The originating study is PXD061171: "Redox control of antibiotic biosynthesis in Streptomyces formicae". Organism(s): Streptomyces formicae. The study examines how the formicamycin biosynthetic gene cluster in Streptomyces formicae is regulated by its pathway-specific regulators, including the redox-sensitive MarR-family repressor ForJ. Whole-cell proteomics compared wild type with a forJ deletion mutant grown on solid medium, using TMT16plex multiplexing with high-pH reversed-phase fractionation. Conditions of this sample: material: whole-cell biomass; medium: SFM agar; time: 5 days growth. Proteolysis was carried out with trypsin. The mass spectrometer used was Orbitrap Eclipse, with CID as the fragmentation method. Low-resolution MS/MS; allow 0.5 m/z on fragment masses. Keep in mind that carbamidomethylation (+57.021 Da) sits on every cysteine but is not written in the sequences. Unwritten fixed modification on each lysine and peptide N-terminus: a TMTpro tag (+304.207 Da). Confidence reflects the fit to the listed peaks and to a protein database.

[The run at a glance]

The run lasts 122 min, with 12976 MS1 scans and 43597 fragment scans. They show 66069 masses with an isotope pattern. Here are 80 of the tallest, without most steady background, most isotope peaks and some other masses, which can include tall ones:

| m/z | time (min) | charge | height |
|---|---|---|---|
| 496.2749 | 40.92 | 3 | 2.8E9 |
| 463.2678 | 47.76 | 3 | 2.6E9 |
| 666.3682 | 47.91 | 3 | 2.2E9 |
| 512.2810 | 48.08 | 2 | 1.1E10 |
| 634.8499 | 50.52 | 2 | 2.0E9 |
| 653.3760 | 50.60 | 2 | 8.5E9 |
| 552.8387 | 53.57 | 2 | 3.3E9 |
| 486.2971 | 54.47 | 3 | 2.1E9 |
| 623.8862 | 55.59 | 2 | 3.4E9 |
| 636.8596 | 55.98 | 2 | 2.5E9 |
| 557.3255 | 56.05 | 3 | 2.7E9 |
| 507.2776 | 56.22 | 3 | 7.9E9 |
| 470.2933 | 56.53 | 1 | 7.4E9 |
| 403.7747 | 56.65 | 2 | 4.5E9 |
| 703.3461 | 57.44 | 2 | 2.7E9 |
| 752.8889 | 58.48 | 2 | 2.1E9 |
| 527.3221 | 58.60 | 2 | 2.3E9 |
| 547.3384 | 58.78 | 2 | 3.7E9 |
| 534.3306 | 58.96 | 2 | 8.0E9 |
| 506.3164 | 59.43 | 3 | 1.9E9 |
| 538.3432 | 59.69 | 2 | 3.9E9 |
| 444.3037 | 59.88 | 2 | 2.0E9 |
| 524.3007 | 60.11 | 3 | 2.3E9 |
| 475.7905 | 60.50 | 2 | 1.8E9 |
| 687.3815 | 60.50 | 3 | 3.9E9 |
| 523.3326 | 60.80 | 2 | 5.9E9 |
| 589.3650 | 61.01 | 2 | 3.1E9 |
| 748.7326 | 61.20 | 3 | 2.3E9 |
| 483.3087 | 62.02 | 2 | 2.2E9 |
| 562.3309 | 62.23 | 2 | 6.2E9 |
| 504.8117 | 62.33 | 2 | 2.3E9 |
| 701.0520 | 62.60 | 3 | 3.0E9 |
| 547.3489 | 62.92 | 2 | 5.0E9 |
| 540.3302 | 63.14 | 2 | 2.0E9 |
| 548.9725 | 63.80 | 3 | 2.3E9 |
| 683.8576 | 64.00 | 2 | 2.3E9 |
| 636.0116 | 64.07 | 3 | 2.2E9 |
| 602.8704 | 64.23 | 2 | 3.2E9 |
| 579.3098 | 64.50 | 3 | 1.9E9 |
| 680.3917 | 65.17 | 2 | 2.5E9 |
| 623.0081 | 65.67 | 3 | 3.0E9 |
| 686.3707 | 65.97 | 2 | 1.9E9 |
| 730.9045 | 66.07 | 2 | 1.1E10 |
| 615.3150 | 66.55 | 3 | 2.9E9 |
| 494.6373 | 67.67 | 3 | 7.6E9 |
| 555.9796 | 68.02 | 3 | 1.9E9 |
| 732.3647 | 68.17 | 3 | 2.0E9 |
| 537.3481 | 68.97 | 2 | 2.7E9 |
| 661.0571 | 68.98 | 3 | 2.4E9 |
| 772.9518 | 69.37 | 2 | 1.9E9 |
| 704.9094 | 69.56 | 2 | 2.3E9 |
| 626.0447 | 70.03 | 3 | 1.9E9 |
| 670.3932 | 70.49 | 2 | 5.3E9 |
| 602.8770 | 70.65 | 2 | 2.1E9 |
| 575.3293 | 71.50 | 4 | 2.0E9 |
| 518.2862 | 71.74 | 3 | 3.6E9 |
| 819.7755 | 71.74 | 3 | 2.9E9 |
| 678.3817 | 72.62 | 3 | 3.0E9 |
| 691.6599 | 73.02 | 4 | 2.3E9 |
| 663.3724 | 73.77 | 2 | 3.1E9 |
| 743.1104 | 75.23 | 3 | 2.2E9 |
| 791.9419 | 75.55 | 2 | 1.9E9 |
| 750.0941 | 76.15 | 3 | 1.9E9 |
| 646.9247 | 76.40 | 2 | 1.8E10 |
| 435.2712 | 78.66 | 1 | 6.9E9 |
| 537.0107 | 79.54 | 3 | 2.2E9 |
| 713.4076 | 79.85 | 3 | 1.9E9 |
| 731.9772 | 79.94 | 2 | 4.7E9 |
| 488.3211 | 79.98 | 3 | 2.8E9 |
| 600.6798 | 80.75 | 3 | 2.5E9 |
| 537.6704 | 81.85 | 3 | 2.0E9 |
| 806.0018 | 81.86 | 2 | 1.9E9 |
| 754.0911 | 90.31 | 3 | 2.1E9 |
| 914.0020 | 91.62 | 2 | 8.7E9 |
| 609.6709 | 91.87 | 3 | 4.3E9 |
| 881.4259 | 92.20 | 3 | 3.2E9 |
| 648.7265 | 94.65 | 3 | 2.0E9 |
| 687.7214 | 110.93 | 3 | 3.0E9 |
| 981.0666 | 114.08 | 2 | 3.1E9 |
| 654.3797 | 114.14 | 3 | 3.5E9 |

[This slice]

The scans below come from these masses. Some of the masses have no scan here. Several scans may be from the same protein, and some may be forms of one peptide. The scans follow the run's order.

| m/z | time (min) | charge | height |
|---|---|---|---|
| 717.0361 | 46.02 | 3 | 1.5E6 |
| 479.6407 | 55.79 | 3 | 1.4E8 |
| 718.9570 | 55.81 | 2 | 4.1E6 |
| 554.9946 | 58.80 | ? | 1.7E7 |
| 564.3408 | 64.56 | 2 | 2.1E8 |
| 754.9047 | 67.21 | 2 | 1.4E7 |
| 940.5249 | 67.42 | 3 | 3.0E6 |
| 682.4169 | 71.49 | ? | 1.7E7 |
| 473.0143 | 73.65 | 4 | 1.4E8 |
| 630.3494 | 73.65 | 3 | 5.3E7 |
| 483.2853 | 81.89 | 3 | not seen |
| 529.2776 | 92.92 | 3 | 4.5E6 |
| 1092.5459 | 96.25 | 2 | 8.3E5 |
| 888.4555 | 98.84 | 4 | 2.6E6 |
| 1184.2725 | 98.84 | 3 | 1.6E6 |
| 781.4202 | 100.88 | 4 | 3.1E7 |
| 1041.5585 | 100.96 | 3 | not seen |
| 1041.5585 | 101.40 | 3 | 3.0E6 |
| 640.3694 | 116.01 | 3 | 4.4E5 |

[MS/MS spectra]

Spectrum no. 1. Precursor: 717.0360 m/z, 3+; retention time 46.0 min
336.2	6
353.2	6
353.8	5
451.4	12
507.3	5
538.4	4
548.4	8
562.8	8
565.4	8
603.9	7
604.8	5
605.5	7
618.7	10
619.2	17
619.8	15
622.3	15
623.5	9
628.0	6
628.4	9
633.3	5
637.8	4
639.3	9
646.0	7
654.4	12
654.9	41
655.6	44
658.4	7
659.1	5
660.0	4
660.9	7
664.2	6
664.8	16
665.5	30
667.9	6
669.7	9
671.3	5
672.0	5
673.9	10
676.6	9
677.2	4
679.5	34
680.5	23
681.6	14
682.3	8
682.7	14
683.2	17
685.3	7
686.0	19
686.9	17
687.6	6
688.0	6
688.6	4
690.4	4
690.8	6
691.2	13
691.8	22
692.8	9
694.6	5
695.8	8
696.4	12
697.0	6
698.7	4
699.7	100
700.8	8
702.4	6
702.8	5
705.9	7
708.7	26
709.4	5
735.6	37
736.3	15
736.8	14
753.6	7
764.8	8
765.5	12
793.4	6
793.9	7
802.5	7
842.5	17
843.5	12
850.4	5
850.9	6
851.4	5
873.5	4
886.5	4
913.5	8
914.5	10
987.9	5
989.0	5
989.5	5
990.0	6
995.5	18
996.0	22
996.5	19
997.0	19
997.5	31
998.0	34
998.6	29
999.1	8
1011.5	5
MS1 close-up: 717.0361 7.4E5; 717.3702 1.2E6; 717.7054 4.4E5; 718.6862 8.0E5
Peak identities:
451.4 y1
565.4 y2
622.3 y3
679.5 y4
842.5 y5
913.5 y6
619.2 b8(2+)
654.4 b9(2+)
735.6 b10(2+)
764.8 b11(2+)
Proposed sequence: REDCNSGIAYGGNK, probability 70%
From: 1-aminocyclopropane-1-carboxylate deaminase (KY5_1816c, A0A291Q5X2), if the peptide is right

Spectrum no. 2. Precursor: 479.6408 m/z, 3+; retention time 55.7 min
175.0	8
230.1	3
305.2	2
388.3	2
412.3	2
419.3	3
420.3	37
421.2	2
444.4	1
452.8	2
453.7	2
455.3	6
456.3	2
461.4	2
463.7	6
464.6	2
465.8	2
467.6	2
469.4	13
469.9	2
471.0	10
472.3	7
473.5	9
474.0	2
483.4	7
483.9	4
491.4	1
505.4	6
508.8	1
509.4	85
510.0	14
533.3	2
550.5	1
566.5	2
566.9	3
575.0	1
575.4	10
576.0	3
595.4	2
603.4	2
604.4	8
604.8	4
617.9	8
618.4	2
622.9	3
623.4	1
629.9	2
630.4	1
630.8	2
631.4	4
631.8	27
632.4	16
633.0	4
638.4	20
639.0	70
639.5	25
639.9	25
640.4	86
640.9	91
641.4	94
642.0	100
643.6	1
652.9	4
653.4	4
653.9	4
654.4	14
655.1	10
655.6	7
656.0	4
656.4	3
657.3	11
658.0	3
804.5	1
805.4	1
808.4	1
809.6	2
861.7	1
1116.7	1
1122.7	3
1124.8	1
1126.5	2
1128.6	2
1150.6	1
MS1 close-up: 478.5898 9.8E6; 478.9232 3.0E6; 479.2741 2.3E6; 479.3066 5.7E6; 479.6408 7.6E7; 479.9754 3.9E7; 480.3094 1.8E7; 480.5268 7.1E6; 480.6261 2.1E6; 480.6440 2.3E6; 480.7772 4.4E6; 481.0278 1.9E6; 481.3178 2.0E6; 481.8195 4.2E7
Peak identities:
175.0 y1
472.3 y4
452.8 y5(2+)
509.4 y6(2+)
420.3 b1
533.3 b2
483.4 b3(2+)
575.4 b5(2+)
631.8 b6(2+)
455.3 y4-NH3
505.4 a2
421.2 b1+i
456.3 y4-NH3+i
Proposed sequence: DLKPSLR, probability 95%
From: Transcription antitermination protein NusB (nusB, A0A291Q3I6)

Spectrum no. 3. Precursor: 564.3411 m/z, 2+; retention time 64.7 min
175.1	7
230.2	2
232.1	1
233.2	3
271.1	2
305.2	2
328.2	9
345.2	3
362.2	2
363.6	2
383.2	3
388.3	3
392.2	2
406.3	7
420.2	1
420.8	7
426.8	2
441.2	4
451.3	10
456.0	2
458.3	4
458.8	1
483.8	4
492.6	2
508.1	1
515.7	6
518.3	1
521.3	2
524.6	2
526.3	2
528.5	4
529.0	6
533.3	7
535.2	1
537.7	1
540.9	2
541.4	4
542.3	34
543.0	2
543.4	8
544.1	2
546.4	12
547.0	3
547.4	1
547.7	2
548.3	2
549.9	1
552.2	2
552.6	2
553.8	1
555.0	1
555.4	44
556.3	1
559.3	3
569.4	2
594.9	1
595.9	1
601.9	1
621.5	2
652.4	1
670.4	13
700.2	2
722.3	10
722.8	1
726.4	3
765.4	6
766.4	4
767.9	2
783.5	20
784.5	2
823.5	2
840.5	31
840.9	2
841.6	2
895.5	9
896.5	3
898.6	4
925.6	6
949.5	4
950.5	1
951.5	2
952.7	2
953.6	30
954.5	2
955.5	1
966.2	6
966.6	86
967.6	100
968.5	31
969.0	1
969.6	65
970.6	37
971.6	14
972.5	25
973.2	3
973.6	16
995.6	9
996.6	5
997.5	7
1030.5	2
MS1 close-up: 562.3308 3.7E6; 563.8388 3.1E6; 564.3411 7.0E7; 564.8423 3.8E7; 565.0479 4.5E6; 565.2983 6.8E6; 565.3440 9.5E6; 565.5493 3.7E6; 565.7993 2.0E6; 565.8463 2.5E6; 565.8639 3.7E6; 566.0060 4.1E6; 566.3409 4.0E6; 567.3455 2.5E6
Peak identities:
175.1 y1
345.2 y3
458.3 y4
559.3 y5
722.3 y6
406.3 b1
670.4 b3
783.5 b4
840.5 b5
953.6 b6
328.2 y3-NH3
441.2 y4-NH3
542.3 y5-NH3
765.4 b4-H2O
925.6 a6
555.4 prec-H2O(2+)
766.4 b4-H2O+i
784.5 b4+i
954.5 b6+i
Proposed sequence: TYTLGLR, probability 99%
From: L-lysine N6-monooxygenase MbtG (KY5_2922, A0A291Q817)

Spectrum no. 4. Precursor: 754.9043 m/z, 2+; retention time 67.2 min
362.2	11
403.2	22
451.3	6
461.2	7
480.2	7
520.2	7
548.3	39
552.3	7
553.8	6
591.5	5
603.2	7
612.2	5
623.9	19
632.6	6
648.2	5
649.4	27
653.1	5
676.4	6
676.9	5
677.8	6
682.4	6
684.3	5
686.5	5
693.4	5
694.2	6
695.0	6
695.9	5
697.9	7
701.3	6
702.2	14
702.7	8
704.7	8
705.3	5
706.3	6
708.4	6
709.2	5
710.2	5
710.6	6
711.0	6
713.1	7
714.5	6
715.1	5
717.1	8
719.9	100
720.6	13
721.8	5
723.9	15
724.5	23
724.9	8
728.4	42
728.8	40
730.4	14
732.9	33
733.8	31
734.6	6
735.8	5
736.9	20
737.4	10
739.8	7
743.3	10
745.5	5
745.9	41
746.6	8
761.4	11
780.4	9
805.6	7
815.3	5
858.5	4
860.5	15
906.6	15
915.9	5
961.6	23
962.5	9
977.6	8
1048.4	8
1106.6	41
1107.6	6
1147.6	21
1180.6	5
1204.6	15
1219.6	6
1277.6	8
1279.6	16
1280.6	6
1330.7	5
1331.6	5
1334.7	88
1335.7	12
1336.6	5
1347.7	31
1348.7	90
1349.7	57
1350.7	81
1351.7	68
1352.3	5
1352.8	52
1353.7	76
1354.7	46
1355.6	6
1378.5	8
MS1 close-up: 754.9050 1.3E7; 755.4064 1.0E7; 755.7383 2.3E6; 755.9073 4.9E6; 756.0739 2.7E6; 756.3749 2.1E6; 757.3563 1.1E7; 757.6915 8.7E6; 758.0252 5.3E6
Peak identities:
403.2 y3
603.2 y5
761.4 y7
860.5 y8
961.6 y9
1147.6 y10
362.2 b1
548.3 b2
649.4 b3
805.6 b5
906.6 b6
977.6 b7
1106.6 b8
1219.6 b9
1334.7 b10
686.5 y6-H2O
743.3 y7-H2O
730.4 b4-H2O
720.6 a4
745.9 prec-H2O(2+)
962.5 y9+i
1107.6 b8+i
1335.7 b10+i
Proposed sequence: GWTVGTAEIDR, probability 99%
From: Maltodextrin glucosidase (KY5_1495c, A0A291Q4T6)

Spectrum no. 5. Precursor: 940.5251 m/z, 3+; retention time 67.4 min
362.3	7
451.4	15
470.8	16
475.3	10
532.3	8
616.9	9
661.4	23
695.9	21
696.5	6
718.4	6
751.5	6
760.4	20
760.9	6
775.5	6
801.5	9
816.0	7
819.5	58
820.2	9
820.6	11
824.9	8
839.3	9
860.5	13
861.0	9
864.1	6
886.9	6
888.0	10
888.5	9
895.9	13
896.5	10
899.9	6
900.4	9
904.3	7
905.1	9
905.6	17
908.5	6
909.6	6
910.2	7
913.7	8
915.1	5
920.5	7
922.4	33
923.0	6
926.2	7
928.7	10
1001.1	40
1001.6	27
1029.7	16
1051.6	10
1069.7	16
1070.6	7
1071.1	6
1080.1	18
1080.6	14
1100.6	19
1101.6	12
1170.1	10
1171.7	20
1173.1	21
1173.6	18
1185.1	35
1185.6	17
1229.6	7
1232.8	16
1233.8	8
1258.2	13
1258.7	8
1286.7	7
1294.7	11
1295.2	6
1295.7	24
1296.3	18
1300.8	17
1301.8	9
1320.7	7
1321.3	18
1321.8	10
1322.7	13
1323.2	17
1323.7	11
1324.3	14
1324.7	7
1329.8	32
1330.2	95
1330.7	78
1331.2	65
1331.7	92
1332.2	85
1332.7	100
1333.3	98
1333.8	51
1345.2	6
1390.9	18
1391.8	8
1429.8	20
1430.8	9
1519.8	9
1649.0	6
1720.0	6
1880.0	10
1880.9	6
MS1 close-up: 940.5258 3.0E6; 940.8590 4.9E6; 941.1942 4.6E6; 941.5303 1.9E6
Peak identities:
451.4 y1
470.8 y3(2+)
1069.7 y4
1232.8 y5
616.9 y5(2+)
1333.8 y6
1390.9 y7
1519.8 y8
760.4 y8(2+)
1649.0 y9
824.9 y9(2+)
1720.0 y10
860.5 y10(2+)
895.9 y11(2+)
1001.1 y13(2+)
1051.6 y14(2+)
1080.1 y15(2+)
1173.1 y17(2+)
1229.6 y18(2+)
820.2 y18(3+)
362.3 b1
475.3 b2
532.3 b3
661.4 b4
718.4 b5
819.5 b6
1029.7 b8
1100.6 b9
1171.7 b10
1300.8 b11
1429.8 b12
1880.0 b16
1185.1 b18(2+)
816.0 y9-H2O(2+)
1071.1 y15-H2O(2+)
801.5 b6-H2O
888.5 a7
1070.6 y4+i
1101.6 b9+i
1233.8 y5+i
1301.8 b11+i
1391.8 y7+i
1430.8 b12+i
1880.9 b16+i
Proposed sequence: GIGEGTPLAAEEGTYEGKK, probability 99%
From: Zinc-finger domain-containing protein (KY5_4052, A0A291QB94)

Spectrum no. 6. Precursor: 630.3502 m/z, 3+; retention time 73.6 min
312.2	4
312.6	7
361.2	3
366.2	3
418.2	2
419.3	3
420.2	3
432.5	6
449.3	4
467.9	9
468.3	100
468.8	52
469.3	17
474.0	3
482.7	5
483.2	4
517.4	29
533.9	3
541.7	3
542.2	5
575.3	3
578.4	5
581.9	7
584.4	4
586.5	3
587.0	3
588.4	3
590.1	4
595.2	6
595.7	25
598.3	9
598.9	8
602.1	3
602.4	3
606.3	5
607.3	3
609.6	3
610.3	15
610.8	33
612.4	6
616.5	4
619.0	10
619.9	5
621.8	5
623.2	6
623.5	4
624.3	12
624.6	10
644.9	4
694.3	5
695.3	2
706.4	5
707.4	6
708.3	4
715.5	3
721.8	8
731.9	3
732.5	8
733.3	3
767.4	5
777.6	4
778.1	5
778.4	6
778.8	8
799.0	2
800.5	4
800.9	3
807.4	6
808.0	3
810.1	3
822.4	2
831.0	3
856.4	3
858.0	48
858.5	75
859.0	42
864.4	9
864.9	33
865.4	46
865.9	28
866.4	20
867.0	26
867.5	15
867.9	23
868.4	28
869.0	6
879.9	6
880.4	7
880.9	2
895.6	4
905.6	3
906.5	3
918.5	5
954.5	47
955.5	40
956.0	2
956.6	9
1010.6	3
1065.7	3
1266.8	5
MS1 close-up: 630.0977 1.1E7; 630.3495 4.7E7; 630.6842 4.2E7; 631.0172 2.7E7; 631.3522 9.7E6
Peak identities:
694.3 y6
807.4 y7
954.5 y8
468.3 b1
624.3 b2
598.3 b7(2+)
1266.8 b8
731.9 b10(2+)
858.0 b12(2+)
706.4 b3-NH3
Proposed sequence: YRVPDFLAPVHDR, probability 99%
From: L-lysine N6-monooxygenase MbtG (KY5_2922, A0A291Q817)

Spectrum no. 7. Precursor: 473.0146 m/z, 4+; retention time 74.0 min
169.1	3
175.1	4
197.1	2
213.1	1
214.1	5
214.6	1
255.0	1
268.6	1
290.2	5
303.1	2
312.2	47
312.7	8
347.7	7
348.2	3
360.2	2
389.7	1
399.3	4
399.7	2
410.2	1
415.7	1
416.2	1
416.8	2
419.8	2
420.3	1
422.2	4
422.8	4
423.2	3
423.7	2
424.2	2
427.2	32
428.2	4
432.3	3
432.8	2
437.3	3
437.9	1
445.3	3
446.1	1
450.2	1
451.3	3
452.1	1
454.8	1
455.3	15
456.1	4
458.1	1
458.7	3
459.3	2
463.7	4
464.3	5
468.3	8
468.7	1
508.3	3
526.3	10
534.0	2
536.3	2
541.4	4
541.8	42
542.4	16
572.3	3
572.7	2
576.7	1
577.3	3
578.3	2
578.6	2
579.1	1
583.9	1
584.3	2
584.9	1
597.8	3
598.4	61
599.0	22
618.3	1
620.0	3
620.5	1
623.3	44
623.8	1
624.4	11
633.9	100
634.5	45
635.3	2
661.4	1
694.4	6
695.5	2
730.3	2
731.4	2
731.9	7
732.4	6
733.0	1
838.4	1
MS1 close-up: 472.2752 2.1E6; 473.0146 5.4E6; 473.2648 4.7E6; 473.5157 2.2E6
Same neutral mass as scan 6, in a different charge state and at about the same time. The peaks in common include that scan's b1, b7(2+), b10(2+) and y6.
Peak identities:
175.1 y1
290.2 y2
427.2 y3
526.3 y4
623.3 y5
312.2 y5(2+)
694.4 y6
347.7 y6(2+)
468.3 b1
312.7 b2(2+)
541.8 b6(2+)
598.4 b7(2+)
731.9 b10(2+)
508.3 y4-H2O
428.2 y3+i
Proposed sequence: YRVPDFLAPVHDR, probability 99%
From: L-lysine N6-monooxygenase MbtG (KY5_2922, A0A291Q817)

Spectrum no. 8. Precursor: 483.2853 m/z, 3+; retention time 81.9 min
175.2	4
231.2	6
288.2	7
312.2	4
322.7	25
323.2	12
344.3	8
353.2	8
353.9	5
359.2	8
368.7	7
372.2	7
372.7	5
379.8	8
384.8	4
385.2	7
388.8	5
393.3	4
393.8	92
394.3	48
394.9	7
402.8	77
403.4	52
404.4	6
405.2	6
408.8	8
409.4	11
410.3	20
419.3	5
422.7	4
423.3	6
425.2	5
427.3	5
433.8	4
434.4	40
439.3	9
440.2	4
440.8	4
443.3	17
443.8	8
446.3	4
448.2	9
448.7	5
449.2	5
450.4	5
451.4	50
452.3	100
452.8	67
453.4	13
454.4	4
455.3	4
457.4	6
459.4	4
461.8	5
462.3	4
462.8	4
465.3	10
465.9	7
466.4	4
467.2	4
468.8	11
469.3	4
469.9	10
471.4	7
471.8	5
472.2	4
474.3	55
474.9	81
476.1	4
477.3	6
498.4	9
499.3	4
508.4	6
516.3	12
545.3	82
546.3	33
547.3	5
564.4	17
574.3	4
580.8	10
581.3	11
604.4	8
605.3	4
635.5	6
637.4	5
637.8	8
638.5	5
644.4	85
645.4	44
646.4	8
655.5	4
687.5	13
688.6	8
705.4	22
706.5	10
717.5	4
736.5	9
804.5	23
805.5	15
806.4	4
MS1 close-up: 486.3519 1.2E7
Peak identities:
175.2 y1
288.2 y2
359.2 y3
474.3 y4
644.4 y6
322.7 y6(2+)
604.4 b3
705.4 b4
804.5 b5
402.8 b5(2+)
452.3 b6(2+)
580.8 b9(2+)
687.5 b4-H2O
393.8 b5-H2O(2+)
443.3 b6-H2O(2+)
545.3 y5 or b8(2+)
605.3 b3+i
645.4 y6+i
688.6 b4-H2O+i
706.5 b4+i
805.5 b5+i
Proposed sequence: VAETVVADALR, probability 99%
From: phosphoenolpyruvate--glycerone phosphotransferase (KY5_0811, A0A291Q277)

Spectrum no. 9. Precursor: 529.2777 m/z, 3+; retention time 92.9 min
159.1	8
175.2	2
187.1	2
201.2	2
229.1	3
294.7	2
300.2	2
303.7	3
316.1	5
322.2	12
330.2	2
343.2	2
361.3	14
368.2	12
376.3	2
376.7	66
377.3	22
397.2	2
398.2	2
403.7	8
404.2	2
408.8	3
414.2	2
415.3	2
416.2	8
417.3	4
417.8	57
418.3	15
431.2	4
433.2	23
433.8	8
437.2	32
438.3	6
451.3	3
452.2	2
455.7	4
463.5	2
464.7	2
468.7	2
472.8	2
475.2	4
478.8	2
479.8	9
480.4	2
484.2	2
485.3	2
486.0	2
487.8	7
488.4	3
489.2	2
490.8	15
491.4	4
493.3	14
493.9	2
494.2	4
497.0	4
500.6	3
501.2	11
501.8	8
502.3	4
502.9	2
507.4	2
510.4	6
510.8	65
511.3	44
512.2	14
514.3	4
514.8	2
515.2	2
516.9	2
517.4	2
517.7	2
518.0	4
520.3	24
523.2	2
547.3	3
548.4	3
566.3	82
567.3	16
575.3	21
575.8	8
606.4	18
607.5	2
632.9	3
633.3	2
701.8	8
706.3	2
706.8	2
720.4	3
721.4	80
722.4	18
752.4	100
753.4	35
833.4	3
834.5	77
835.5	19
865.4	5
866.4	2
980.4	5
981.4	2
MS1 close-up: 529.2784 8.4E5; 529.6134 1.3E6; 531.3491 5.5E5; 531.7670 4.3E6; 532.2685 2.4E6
Peak identities:
175.2 y1
322.2 y2
437.2 y3
566.3 y4
752.4 y5
376.7 y5(2+)
865.4 y6
433.2 y6(2+)
980.4 y7
490.8 y7(2+)
547.3 y8(2+)
493.3 b2
606.4 b3
721.4 b4
361.3 b4(2+)
834.5 b5
417.8 b5(2+)
510.8 b6(2+)
575.3 b7(2+)
632.9 b8(2+)
501.8 b6-H2O(2+)
159.1 immonium W
438.3 y3+i
567.3 y4+i
607.5 b3+i
722.4 b4+i
753.4 y5+i
835.5 b5+i
866.4 y6+i
981.4 y7+i
Proposed sequence: STLDIWEDFR, probability 99%
From: Putative membrane protein (KY5_2011c, A0A291Q5N9)

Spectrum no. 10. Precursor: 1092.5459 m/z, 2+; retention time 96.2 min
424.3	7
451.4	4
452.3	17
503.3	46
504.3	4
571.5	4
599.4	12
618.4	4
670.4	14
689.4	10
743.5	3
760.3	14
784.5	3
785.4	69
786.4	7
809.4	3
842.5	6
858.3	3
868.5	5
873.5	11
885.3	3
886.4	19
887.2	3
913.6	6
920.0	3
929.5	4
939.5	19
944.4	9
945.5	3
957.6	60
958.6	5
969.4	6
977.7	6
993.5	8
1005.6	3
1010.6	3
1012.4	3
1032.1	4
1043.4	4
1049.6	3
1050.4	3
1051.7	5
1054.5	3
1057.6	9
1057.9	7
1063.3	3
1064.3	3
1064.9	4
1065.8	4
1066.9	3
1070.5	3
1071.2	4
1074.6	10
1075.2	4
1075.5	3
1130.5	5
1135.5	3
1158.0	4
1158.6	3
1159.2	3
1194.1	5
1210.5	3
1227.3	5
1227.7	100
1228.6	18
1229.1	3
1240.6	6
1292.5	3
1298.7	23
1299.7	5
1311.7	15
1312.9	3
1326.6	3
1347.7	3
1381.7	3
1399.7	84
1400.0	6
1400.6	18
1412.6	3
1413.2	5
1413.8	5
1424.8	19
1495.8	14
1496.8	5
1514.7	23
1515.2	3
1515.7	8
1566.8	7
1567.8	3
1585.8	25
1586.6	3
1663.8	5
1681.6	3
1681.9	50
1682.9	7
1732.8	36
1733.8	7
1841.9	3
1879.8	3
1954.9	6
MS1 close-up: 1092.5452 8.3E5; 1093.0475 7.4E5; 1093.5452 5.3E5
Peak identities:
503.3 y4
618.4 y5
689.4 y6
760.3 y7
873.5 y8
944.4 y9
1130.5 y10
1227.7 y11
1298.7 y12
1399.7 y13
1514.7 y14
1585.8 y15
1732.8 y16
452.3 b1
599.4 b2
670.4 b3
785.4 b4
886.4 b5
957.6 b6
1054.5 b7
1240.6 b8
1311.7 b9
1424.8 b10
1495.8 b11
1566.8 b12
1681.9 b13
1841.9 b14
1210.5 y11-NH3
1381.7 y13-H2O
868.5 b5-H2O
939.5 b6-H2O
1663.8 b13-H2O
424.3 a1
571.5 a2
929.5 a6
504.3 y4+i
786.4 b4+i
887.2 b5+i
945.5 y9+i
958.6 b6+i
1228.6 y11+i
1299.7 y12+i
1586.6 y15+i
1682.9 b13+i
1733.8 y16+i
Proposed sequence: FFADTAPWALAADCPAR, probability 99%
From: Protein export cytoplasm protein SecA ATPase RNA helicase (KY5_6428c, A0A291QIW2)

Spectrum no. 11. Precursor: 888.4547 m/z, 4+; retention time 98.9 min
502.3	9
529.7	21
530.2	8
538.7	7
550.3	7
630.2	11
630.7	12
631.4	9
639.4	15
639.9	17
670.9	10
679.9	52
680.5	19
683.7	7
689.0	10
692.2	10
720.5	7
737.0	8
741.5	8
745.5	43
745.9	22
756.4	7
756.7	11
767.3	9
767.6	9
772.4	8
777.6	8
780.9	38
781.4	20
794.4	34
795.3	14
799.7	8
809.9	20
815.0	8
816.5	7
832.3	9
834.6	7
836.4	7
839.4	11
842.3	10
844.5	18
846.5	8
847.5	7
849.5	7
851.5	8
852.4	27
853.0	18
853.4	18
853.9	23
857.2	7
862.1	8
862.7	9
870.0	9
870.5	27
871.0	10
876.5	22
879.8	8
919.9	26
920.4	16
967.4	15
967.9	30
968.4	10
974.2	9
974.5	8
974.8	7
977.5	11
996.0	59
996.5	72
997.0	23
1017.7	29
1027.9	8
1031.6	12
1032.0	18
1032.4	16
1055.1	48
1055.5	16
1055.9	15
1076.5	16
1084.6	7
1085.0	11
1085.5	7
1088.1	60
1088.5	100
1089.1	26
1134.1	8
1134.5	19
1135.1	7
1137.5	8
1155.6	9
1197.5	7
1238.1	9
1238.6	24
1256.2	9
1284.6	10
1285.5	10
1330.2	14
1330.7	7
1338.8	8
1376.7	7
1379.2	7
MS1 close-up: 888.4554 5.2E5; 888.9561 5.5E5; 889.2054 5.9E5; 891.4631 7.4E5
Peak identities:
502.3 y4
794.4 y6
1155.6 y9
1284.6 y10
967.4 y17(2+)
996.0 y18(2+)
1031.6 y19(2+)
1088.5 y20(2+)
1238.1 y23(2+)
720.5 b5
876.5 b7
977.5 b8
1076.5 b9
1376.7 b12
745.5 b13(2+)
780.9 b14(2+)
1084.6 b21(2+)
1134.1 b22(2+)
1256.2 b24(2+)
795.3 y6+i
Proposed sequence: EAAGSGVTVNSVIAGPTHTGGVEDFVYELVDR, probability 99%
From: Short-chain dehydrogenase/reductase SDR (KY5_0928c, A0A291Q377)

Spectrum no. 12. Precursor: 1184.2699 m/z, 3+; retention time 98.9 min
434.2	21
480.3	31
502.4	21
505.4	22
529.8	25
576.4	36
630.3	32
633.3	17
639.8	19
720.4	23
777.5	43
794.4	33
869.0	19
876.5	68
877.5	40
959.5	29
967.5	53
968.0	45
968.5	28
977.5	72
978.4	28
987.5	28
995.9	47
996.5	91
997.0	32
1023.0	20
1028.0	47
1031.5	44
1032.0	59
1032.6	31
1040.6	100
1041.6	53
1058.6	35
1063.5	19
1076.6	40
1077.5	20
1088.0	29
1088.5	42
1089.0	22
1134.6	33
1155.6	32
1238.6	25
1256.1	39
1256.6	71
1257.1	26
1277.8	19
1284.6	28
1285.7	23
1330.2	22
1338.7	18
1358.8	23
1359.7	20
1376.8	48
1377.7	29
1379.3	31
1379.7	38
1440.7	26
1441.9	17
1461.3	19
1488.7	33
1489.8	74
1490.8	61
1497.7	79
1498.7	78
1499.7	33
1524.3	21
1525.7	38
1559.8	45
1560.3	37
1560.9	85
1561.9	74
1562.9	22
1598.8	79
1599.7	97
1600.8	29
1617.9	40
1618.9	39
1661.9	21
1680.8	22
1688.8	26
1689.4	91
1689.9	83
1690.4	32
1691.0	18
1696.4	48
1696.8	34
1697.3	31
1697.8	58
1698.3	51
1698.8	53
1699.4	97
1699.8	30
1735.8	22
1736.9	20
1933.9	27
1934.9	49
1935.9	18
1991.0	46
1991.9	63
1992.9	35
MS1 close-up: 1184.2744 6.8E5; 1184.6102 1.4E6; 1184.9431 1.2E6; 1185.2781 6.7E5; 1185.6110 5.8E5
The same neutral mass as scan 11, in a different charge state and at about the same time. Recurring here: that scan's y4, y6, y9, y10, y17(2+), y19(2+), y20(2+) and y23(2+).
Peak identities:
502.4 y4
794.4 y6
1040.6 y8
1155.6 y9
1284.6 y10
1440.7 y12
1497.7 y13
1598.8 y14
1735.8 y15
1933.9 y17
967.5 y17(2+)
1991.0 y18
996.5 y18(2+)
1032.0 y19(2+)
1088.5 y20(2+)
1238.6 y23(2+)
1338.7 y25(2+)
1488.7 y29(2+)
434.2 b1
505.4 b2
576.4 b3
633.3 b4
720.4 b5
777.5 b6
876.5 b7
1076.6 b9
1277.8 b11
1376.8 b12
1489.8 b13
1560.9 b14
1617.9 b15
1028.0 b19(2+)
1256.6 b24(2+)
1379.3 b26(2+)
1525.7 b28(2+)
1688.8 b31(2+)
959.5 b8-H2O
1058.6 b9-H2O
1358.8 b12-H2O
977.5 b8 or b18(2+)
877.5 b7+i
1041.6 y8+i
1077.5 b9+i
1285.7 y10+i
1377.7 b12+i
1441.9 y12+i
1490.8 b13+i
1498.7 y13+i
1561.9 b14+i
1599.7 y14+i
1618.9 b15+i
1736.9 y15+i
1991.9 y18+i
Proposed sequence: EAAGSGVTVNSVIAGPTHTGGVEDFVYELVDR, probability 99%
From: Short-chain dehydrogenase/reductase SDR (KY5_0928c, A0A291Q377)

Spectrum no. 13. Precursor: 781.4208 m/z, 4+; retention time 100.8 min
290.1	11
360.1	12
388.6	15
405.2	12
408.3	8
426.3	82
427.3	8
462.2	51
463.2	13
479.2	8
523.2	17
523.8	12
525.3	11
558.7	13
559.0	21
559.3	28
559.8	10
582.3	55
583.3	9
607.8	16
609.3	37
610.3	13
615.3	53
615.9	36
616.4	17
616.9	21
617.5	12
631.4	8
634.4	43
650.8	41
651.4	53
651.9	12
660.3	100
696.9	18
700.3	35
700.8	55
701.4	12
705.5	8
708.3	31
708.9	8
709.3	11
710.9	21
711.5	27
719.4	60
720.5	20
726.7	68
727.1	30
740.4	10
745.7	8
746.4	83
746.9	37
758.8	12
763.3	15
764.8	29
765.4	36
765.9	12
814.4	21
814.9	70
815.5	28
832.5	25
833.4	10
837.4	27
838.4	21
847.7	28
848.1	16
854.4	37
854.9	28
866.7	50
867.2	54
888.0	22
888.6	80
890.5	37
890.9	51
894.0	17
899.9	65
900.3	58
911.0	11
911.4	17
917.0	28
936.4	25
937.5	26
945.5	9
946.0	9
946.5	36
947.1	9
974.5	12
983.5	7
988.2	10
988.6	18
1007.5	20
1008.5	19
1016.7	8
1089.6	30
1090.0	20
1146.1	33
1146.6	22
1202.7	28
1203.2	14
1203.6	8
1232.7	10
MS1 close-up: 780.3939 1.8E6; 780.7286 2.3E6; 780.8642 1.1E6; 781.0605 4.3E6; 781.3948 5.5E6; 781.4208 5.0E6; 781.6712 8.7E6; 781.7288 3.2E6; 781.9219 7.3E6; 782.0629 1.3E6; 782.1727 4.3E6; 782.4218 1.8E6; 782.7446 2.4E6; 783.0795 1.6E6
Peak identities:
426.3 y4
525.3 y5
582.3 y6
719.4 y7
832.5 y8
945.5 y9
1016.7 y10
708.3 y14(2+)
946.0 y18(2+)
631.4 y18(3+)
1232.7 b8
746.4 b10(2+)
854.4 b12(2+)
911.0 b13(2+)
1089.6 b17(2+)
1146.1 b18(2+)
1202.7 b19(2+)
899.9 b22(3+)
427.3 y4+i
583.3 y6+i
720.5 y7+i
833.4 y8+i
Proposed sequence: ERADEITLCVSELATNALLHGVPPGR, probability 99%
From: Serine phosphatase RsbU, regulator of sigma subunit (KY5_6159, A0A291QI28)

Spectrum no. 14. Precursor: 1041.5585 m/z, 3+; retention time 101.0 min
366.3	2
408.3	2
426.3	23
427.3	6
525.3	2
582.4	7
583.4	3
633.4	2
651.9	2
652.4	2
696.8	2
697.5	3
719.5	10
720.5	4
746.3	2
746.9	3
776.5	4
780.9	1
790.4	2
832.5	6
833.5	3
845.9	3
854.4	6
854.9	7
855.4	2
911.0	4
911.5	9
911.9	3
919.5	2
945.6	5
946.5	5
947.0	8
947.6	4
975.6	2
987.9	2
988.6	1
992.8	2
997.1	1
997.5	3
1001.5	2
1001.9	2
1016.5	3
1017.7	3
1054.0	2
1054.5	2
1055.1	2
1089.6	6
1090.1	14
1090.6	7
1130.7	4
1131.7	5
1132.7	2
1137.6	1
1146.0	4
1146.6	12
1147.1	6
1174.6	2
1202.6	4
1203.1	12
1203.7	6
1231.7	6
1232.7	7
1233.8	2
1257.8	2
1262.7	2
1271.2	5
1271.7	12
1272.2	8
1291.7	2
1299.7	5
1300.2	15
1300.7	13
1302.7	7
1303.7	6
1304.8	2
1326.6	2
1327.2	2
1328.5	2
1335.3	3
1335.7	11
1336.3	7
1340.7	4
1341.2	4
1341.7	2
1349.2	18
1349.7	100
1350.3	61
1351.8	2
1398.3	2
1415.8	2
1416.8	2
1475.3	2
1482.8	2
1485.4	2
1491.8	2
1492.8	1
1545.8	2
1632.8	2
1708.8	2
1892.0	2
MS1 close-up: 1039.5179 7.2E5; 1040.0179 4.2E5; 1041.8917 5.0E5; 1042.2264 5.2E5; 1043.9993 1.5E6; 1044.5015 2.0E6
The same neutral mass as scan 13, at another charge and at about the same time. Shared peaks include scan 13's b19(2+), y4, y5, y6, y7, y8, y9 and y10.
Peak identities:
426.3 y4
525.3 y5
582.4 y6
719.5 y7
832.5 y8
945.6 y9
1016.5 y10
1130.7 y11
1302.7 y13
651.9 y13(2+)
1415.8 y14
776.5 b4
1232.7 b8
1491.8 b10
911.0 b13(2+)
1892.0 b14
1089.6 b17(2+)
1146.6 b18(2+)
1203.1 b19(2+)
1271.2 b20(2+)
1299.7 b21(2+)
1349.7 b22(2+)
408.3 y4-H2O
633.4 a3
427.3 y4+i
583.4 y6+i
720.5 y7+i
833.5 y8+i
1233.8 b8+i
1303.7 y13+i
1416.8 y14+i
1492.8 b10+i
Proposed sequence: ERADEITLCVSELATNALLHGVPPGR, probability 99%
From: Serine phosphatase RsbU, regulator of sigma subunit (KY5_6159, A0A291QI28)

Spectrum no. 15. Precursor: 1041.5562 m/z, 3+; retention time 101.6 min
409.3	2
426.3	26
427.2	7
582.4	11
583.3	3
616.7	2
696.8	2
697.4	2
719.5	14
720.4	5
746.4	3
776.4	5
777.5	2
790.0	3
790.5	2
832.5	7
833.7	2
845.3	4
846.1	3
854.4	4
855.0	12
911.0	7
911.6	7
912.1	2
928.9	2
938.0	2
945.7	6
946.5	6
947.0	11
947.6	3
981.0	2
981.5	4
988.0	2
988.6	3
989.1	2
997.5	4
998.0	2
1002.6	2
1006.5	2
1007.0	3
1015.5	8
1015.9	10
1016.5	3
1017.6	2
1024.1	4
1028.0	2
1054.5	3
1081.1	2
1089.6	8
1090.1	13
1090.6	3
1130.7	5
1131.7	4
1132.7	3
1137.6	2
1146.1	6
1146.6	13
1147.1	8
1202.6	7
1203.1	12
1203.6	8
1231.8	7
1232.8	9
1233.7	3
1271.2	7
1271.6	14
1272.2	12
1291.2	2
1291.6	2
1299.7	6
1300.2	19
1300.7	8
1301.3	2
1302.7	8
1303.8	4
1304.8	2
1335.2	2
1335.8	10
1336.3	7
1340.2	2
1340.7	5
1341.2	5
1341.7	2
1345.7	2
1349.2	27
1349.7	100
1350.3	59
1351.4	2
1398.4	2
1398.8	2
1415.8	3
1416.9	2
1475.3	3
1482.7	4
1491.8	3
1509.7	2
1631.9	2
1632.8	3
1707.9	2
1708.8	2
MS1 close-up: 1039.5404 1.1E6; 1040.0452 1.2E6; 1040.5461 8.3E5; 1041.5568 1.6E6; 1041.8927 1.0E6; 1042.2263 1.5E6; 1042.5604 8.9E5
Same precursor as scan 14. Shared peaks include scan 14's y4, y6, y7, y8, y9, y11, y13 and y14.
Peak identities:
426.3 y4
582.4 y6
719.5 y7
832.5 y8
945.7 y9
1130.7 y11
1302.7 y13
1415.8 y14
1631.9 y16
776.4 b4
1232.8 b8
1491.8 b10
746.4 b10(2+)
790.0 b11(2+)
1707.9 b12
854.4 b12(2+)
911.0 b13(2+)
1089.6 b17(2+)
1146.1 b18(2+)
1203.1 b19(2+)
1271.6 b20(2+)
1300.2 b21(2+)
1349.2 b22(2+)
409.3 y4-NH3
427.2 y4+i
583.3 y6+i
720.4 y7+i
777.5 b4+i
833.7 y8+i
1131.7 y11+i
1233.7 b8+i
1303.8 y13+i
1416.9 y14+i
1708.8 b12+i
Proposed sequence: ERADEITLCVSELATNALLHGVPPGR, probability 98%
From: Serine phosphatase RsbU, regulator of sigma subunit (KY5_6159, A0A291QI28)

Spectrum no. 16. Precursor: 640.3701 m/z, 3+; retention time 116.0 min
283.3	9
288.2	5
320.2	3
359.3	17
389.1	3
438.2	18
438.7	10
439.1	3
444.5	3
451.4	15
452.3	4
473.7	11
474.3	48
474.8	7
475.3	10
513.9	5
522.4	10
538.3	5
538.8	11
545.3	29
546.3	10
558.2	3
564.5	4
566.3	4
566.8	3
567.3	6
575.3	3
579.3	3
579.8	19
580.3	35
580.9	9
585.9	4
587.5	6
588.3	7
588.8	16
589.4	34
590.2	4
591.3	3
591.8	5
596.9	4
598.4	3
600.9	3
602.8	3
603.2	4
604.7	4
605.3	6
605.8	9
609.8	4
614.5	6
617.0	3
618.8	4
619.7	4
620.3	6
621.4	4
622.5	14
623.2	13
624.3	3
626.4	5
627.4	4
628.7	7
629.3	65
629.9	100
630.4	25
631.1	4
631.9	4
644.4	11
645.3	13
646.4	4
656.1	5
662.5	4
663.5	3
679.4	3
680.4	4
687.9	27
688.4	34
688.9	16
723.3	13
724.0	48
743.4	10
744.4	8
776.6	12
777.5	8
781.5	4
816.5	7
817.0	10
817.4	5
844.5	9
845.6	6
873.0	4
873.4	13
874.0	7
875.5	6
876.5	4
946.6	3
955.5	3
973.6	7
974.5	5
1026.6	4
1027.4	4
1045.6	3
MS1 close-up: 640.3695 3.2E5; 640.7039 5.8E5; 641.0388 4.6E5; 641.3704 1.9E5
Against scan 8, the neutral mass is about 471.25 Da heavier. Recurring here: that scan's y2, y3, y4 and y6. Moved by the same mass, divided by the ion's charge: scan 8's b6(2+) to 687.9 (b10(2+) here).
Peak identities:
288.2 y2
359.3 y3
474.3 y4
545.3 y5
644.4 y6
743.4 y7
844.5 y8
973.6 y9
629.3 y12(2+)
662.5 b3
776.6 b4
875.5 b5
946.6 b6
588.8 b8(2+)
687.9 b10(2+)
723.3 b11(2+)
873.4 b14(2+)
626.4 y6-H2O
546.3 y5+i
777.5 b4+i
845.6 y8+i
876.5 b5+i
974.5 y9+i
Proposed sequence: MLINVAETVVADALR, probability 99%
From: phosphoenolpyruvate--glycerone phosphotransferase (KY5_0811, A0A291Q277)

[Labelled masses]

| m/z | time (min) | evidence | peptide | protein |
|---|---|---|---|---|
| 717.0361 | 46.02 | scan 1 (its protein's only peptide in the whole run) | REDCNSGIAYGGNK (uncertain) | 1-aminocyclopropane-1-carboxylate deaminase (A0A291Q5X2), if the peptide is right (rests on one peptide) |
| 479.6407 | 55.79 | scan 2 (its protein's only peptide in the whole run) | DLKPSLR | nusB (rests on one peptide) |
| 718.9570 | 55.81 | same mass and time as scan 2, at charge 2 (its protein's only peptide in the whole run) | DLKPSLR | nusB (rests on one peptide) |
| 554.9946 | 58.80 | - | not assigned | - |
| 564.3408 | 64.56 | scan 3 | TYTLGLR | L-lysine N6-monooxygenase MbtG (A0A291Q817) |
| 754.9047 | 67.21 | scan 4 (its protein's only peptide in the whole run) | GWTVGTAEIDR | Maltodextrin glucosidase (A0A291Q4T6) (rests on one peptide) |
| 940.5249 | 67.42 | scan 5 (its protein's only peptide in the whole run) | GIGEGTPLAAEEGTYEGKK | Zinc-finger domain-containing protein (A0A291QB94) (rests on one peptide) |
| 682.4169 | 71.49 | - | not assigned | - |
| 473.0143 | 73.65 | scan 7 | YRVPDFLAPVHDR | L-lysine N6-monooxygenase MbtG (A0A291Q817) |
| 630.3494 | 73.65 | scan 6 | YRVPDFLAPVHDR | L-lysine N6-monooxygenase MbtG (A0A291Q817) |
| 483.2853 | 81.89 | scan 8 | VAETVVADALR | phosphoenolpyruvate--glycerone phosphotransferase (A0A291Q277) |
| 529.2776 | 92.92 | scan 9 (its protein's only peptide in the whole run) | STLDIWEDFR | Putative membrane protein (A0A291Q5N9) (rests on one peptide) |
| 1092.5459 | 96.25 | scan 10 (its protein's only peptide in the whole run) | FFADTAPWALAADCPAR | Protein export cytoplasm protein SecA ATPase RNA helicase (A0A291QIW2) (rests on one peptide) |
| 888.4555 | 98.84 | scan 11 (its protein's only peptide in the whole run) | EAAGSGVTVNSVIAGPTHTGGVEDFVYELVDR | Short-chain dehydrogenase/reductase SDR (A0A291Q377) (rests on one peptide) |
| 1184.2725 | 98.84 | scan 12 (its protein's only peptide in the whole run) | EAAGSGVTVNSVIAGPTHTGGVEDFVYELVDR | Short-chain dehydrogenase/reductase SDR (A0A291Q377) (rests on one peptide) |
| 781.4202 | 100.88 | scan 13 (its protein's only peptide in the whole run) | ERADEITLCVSELATNALLHGVPPGR | Serine phosphatase RsbU, regulator of sigma subunit (A0A291QI28) (rests on one peptide) |
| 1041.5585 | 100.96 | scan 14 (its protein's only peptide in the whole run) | ERADEITLCVSELATNALLHGVPPGR | Serine phosphatase RsbU, regulator of sigma subunit (A0A291QI28) (rests on one peptide) |
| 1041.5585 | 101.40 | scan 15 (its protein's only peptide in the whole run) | ERADEITLCVSELATNALLHGVPPGR | Serine phosphatase RsbU, regulator of sigma subunit (A0A291QI28) (rests on one peptide) |
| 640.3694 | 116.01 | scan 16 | MLINVAETVVADALR | phosphoenolpyruvate--glycerone phosphotransferase (A0A291Q277) |

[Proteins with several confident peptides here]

- Scans 3, 6 and 7: 2 peptides of L-lysine N6-monooxygenase MbtG (KY5_2922, A0A291Q817). These scans cover residues 310-316 and 339-351 of its 431 residues.
- Scans 8 and 16: 2 peptides of phosphoenolpyruvate--glycerone phosphotransferase (KY5_0811, A0A291Q277). These scans cover residues 3-17 of its 330 residues.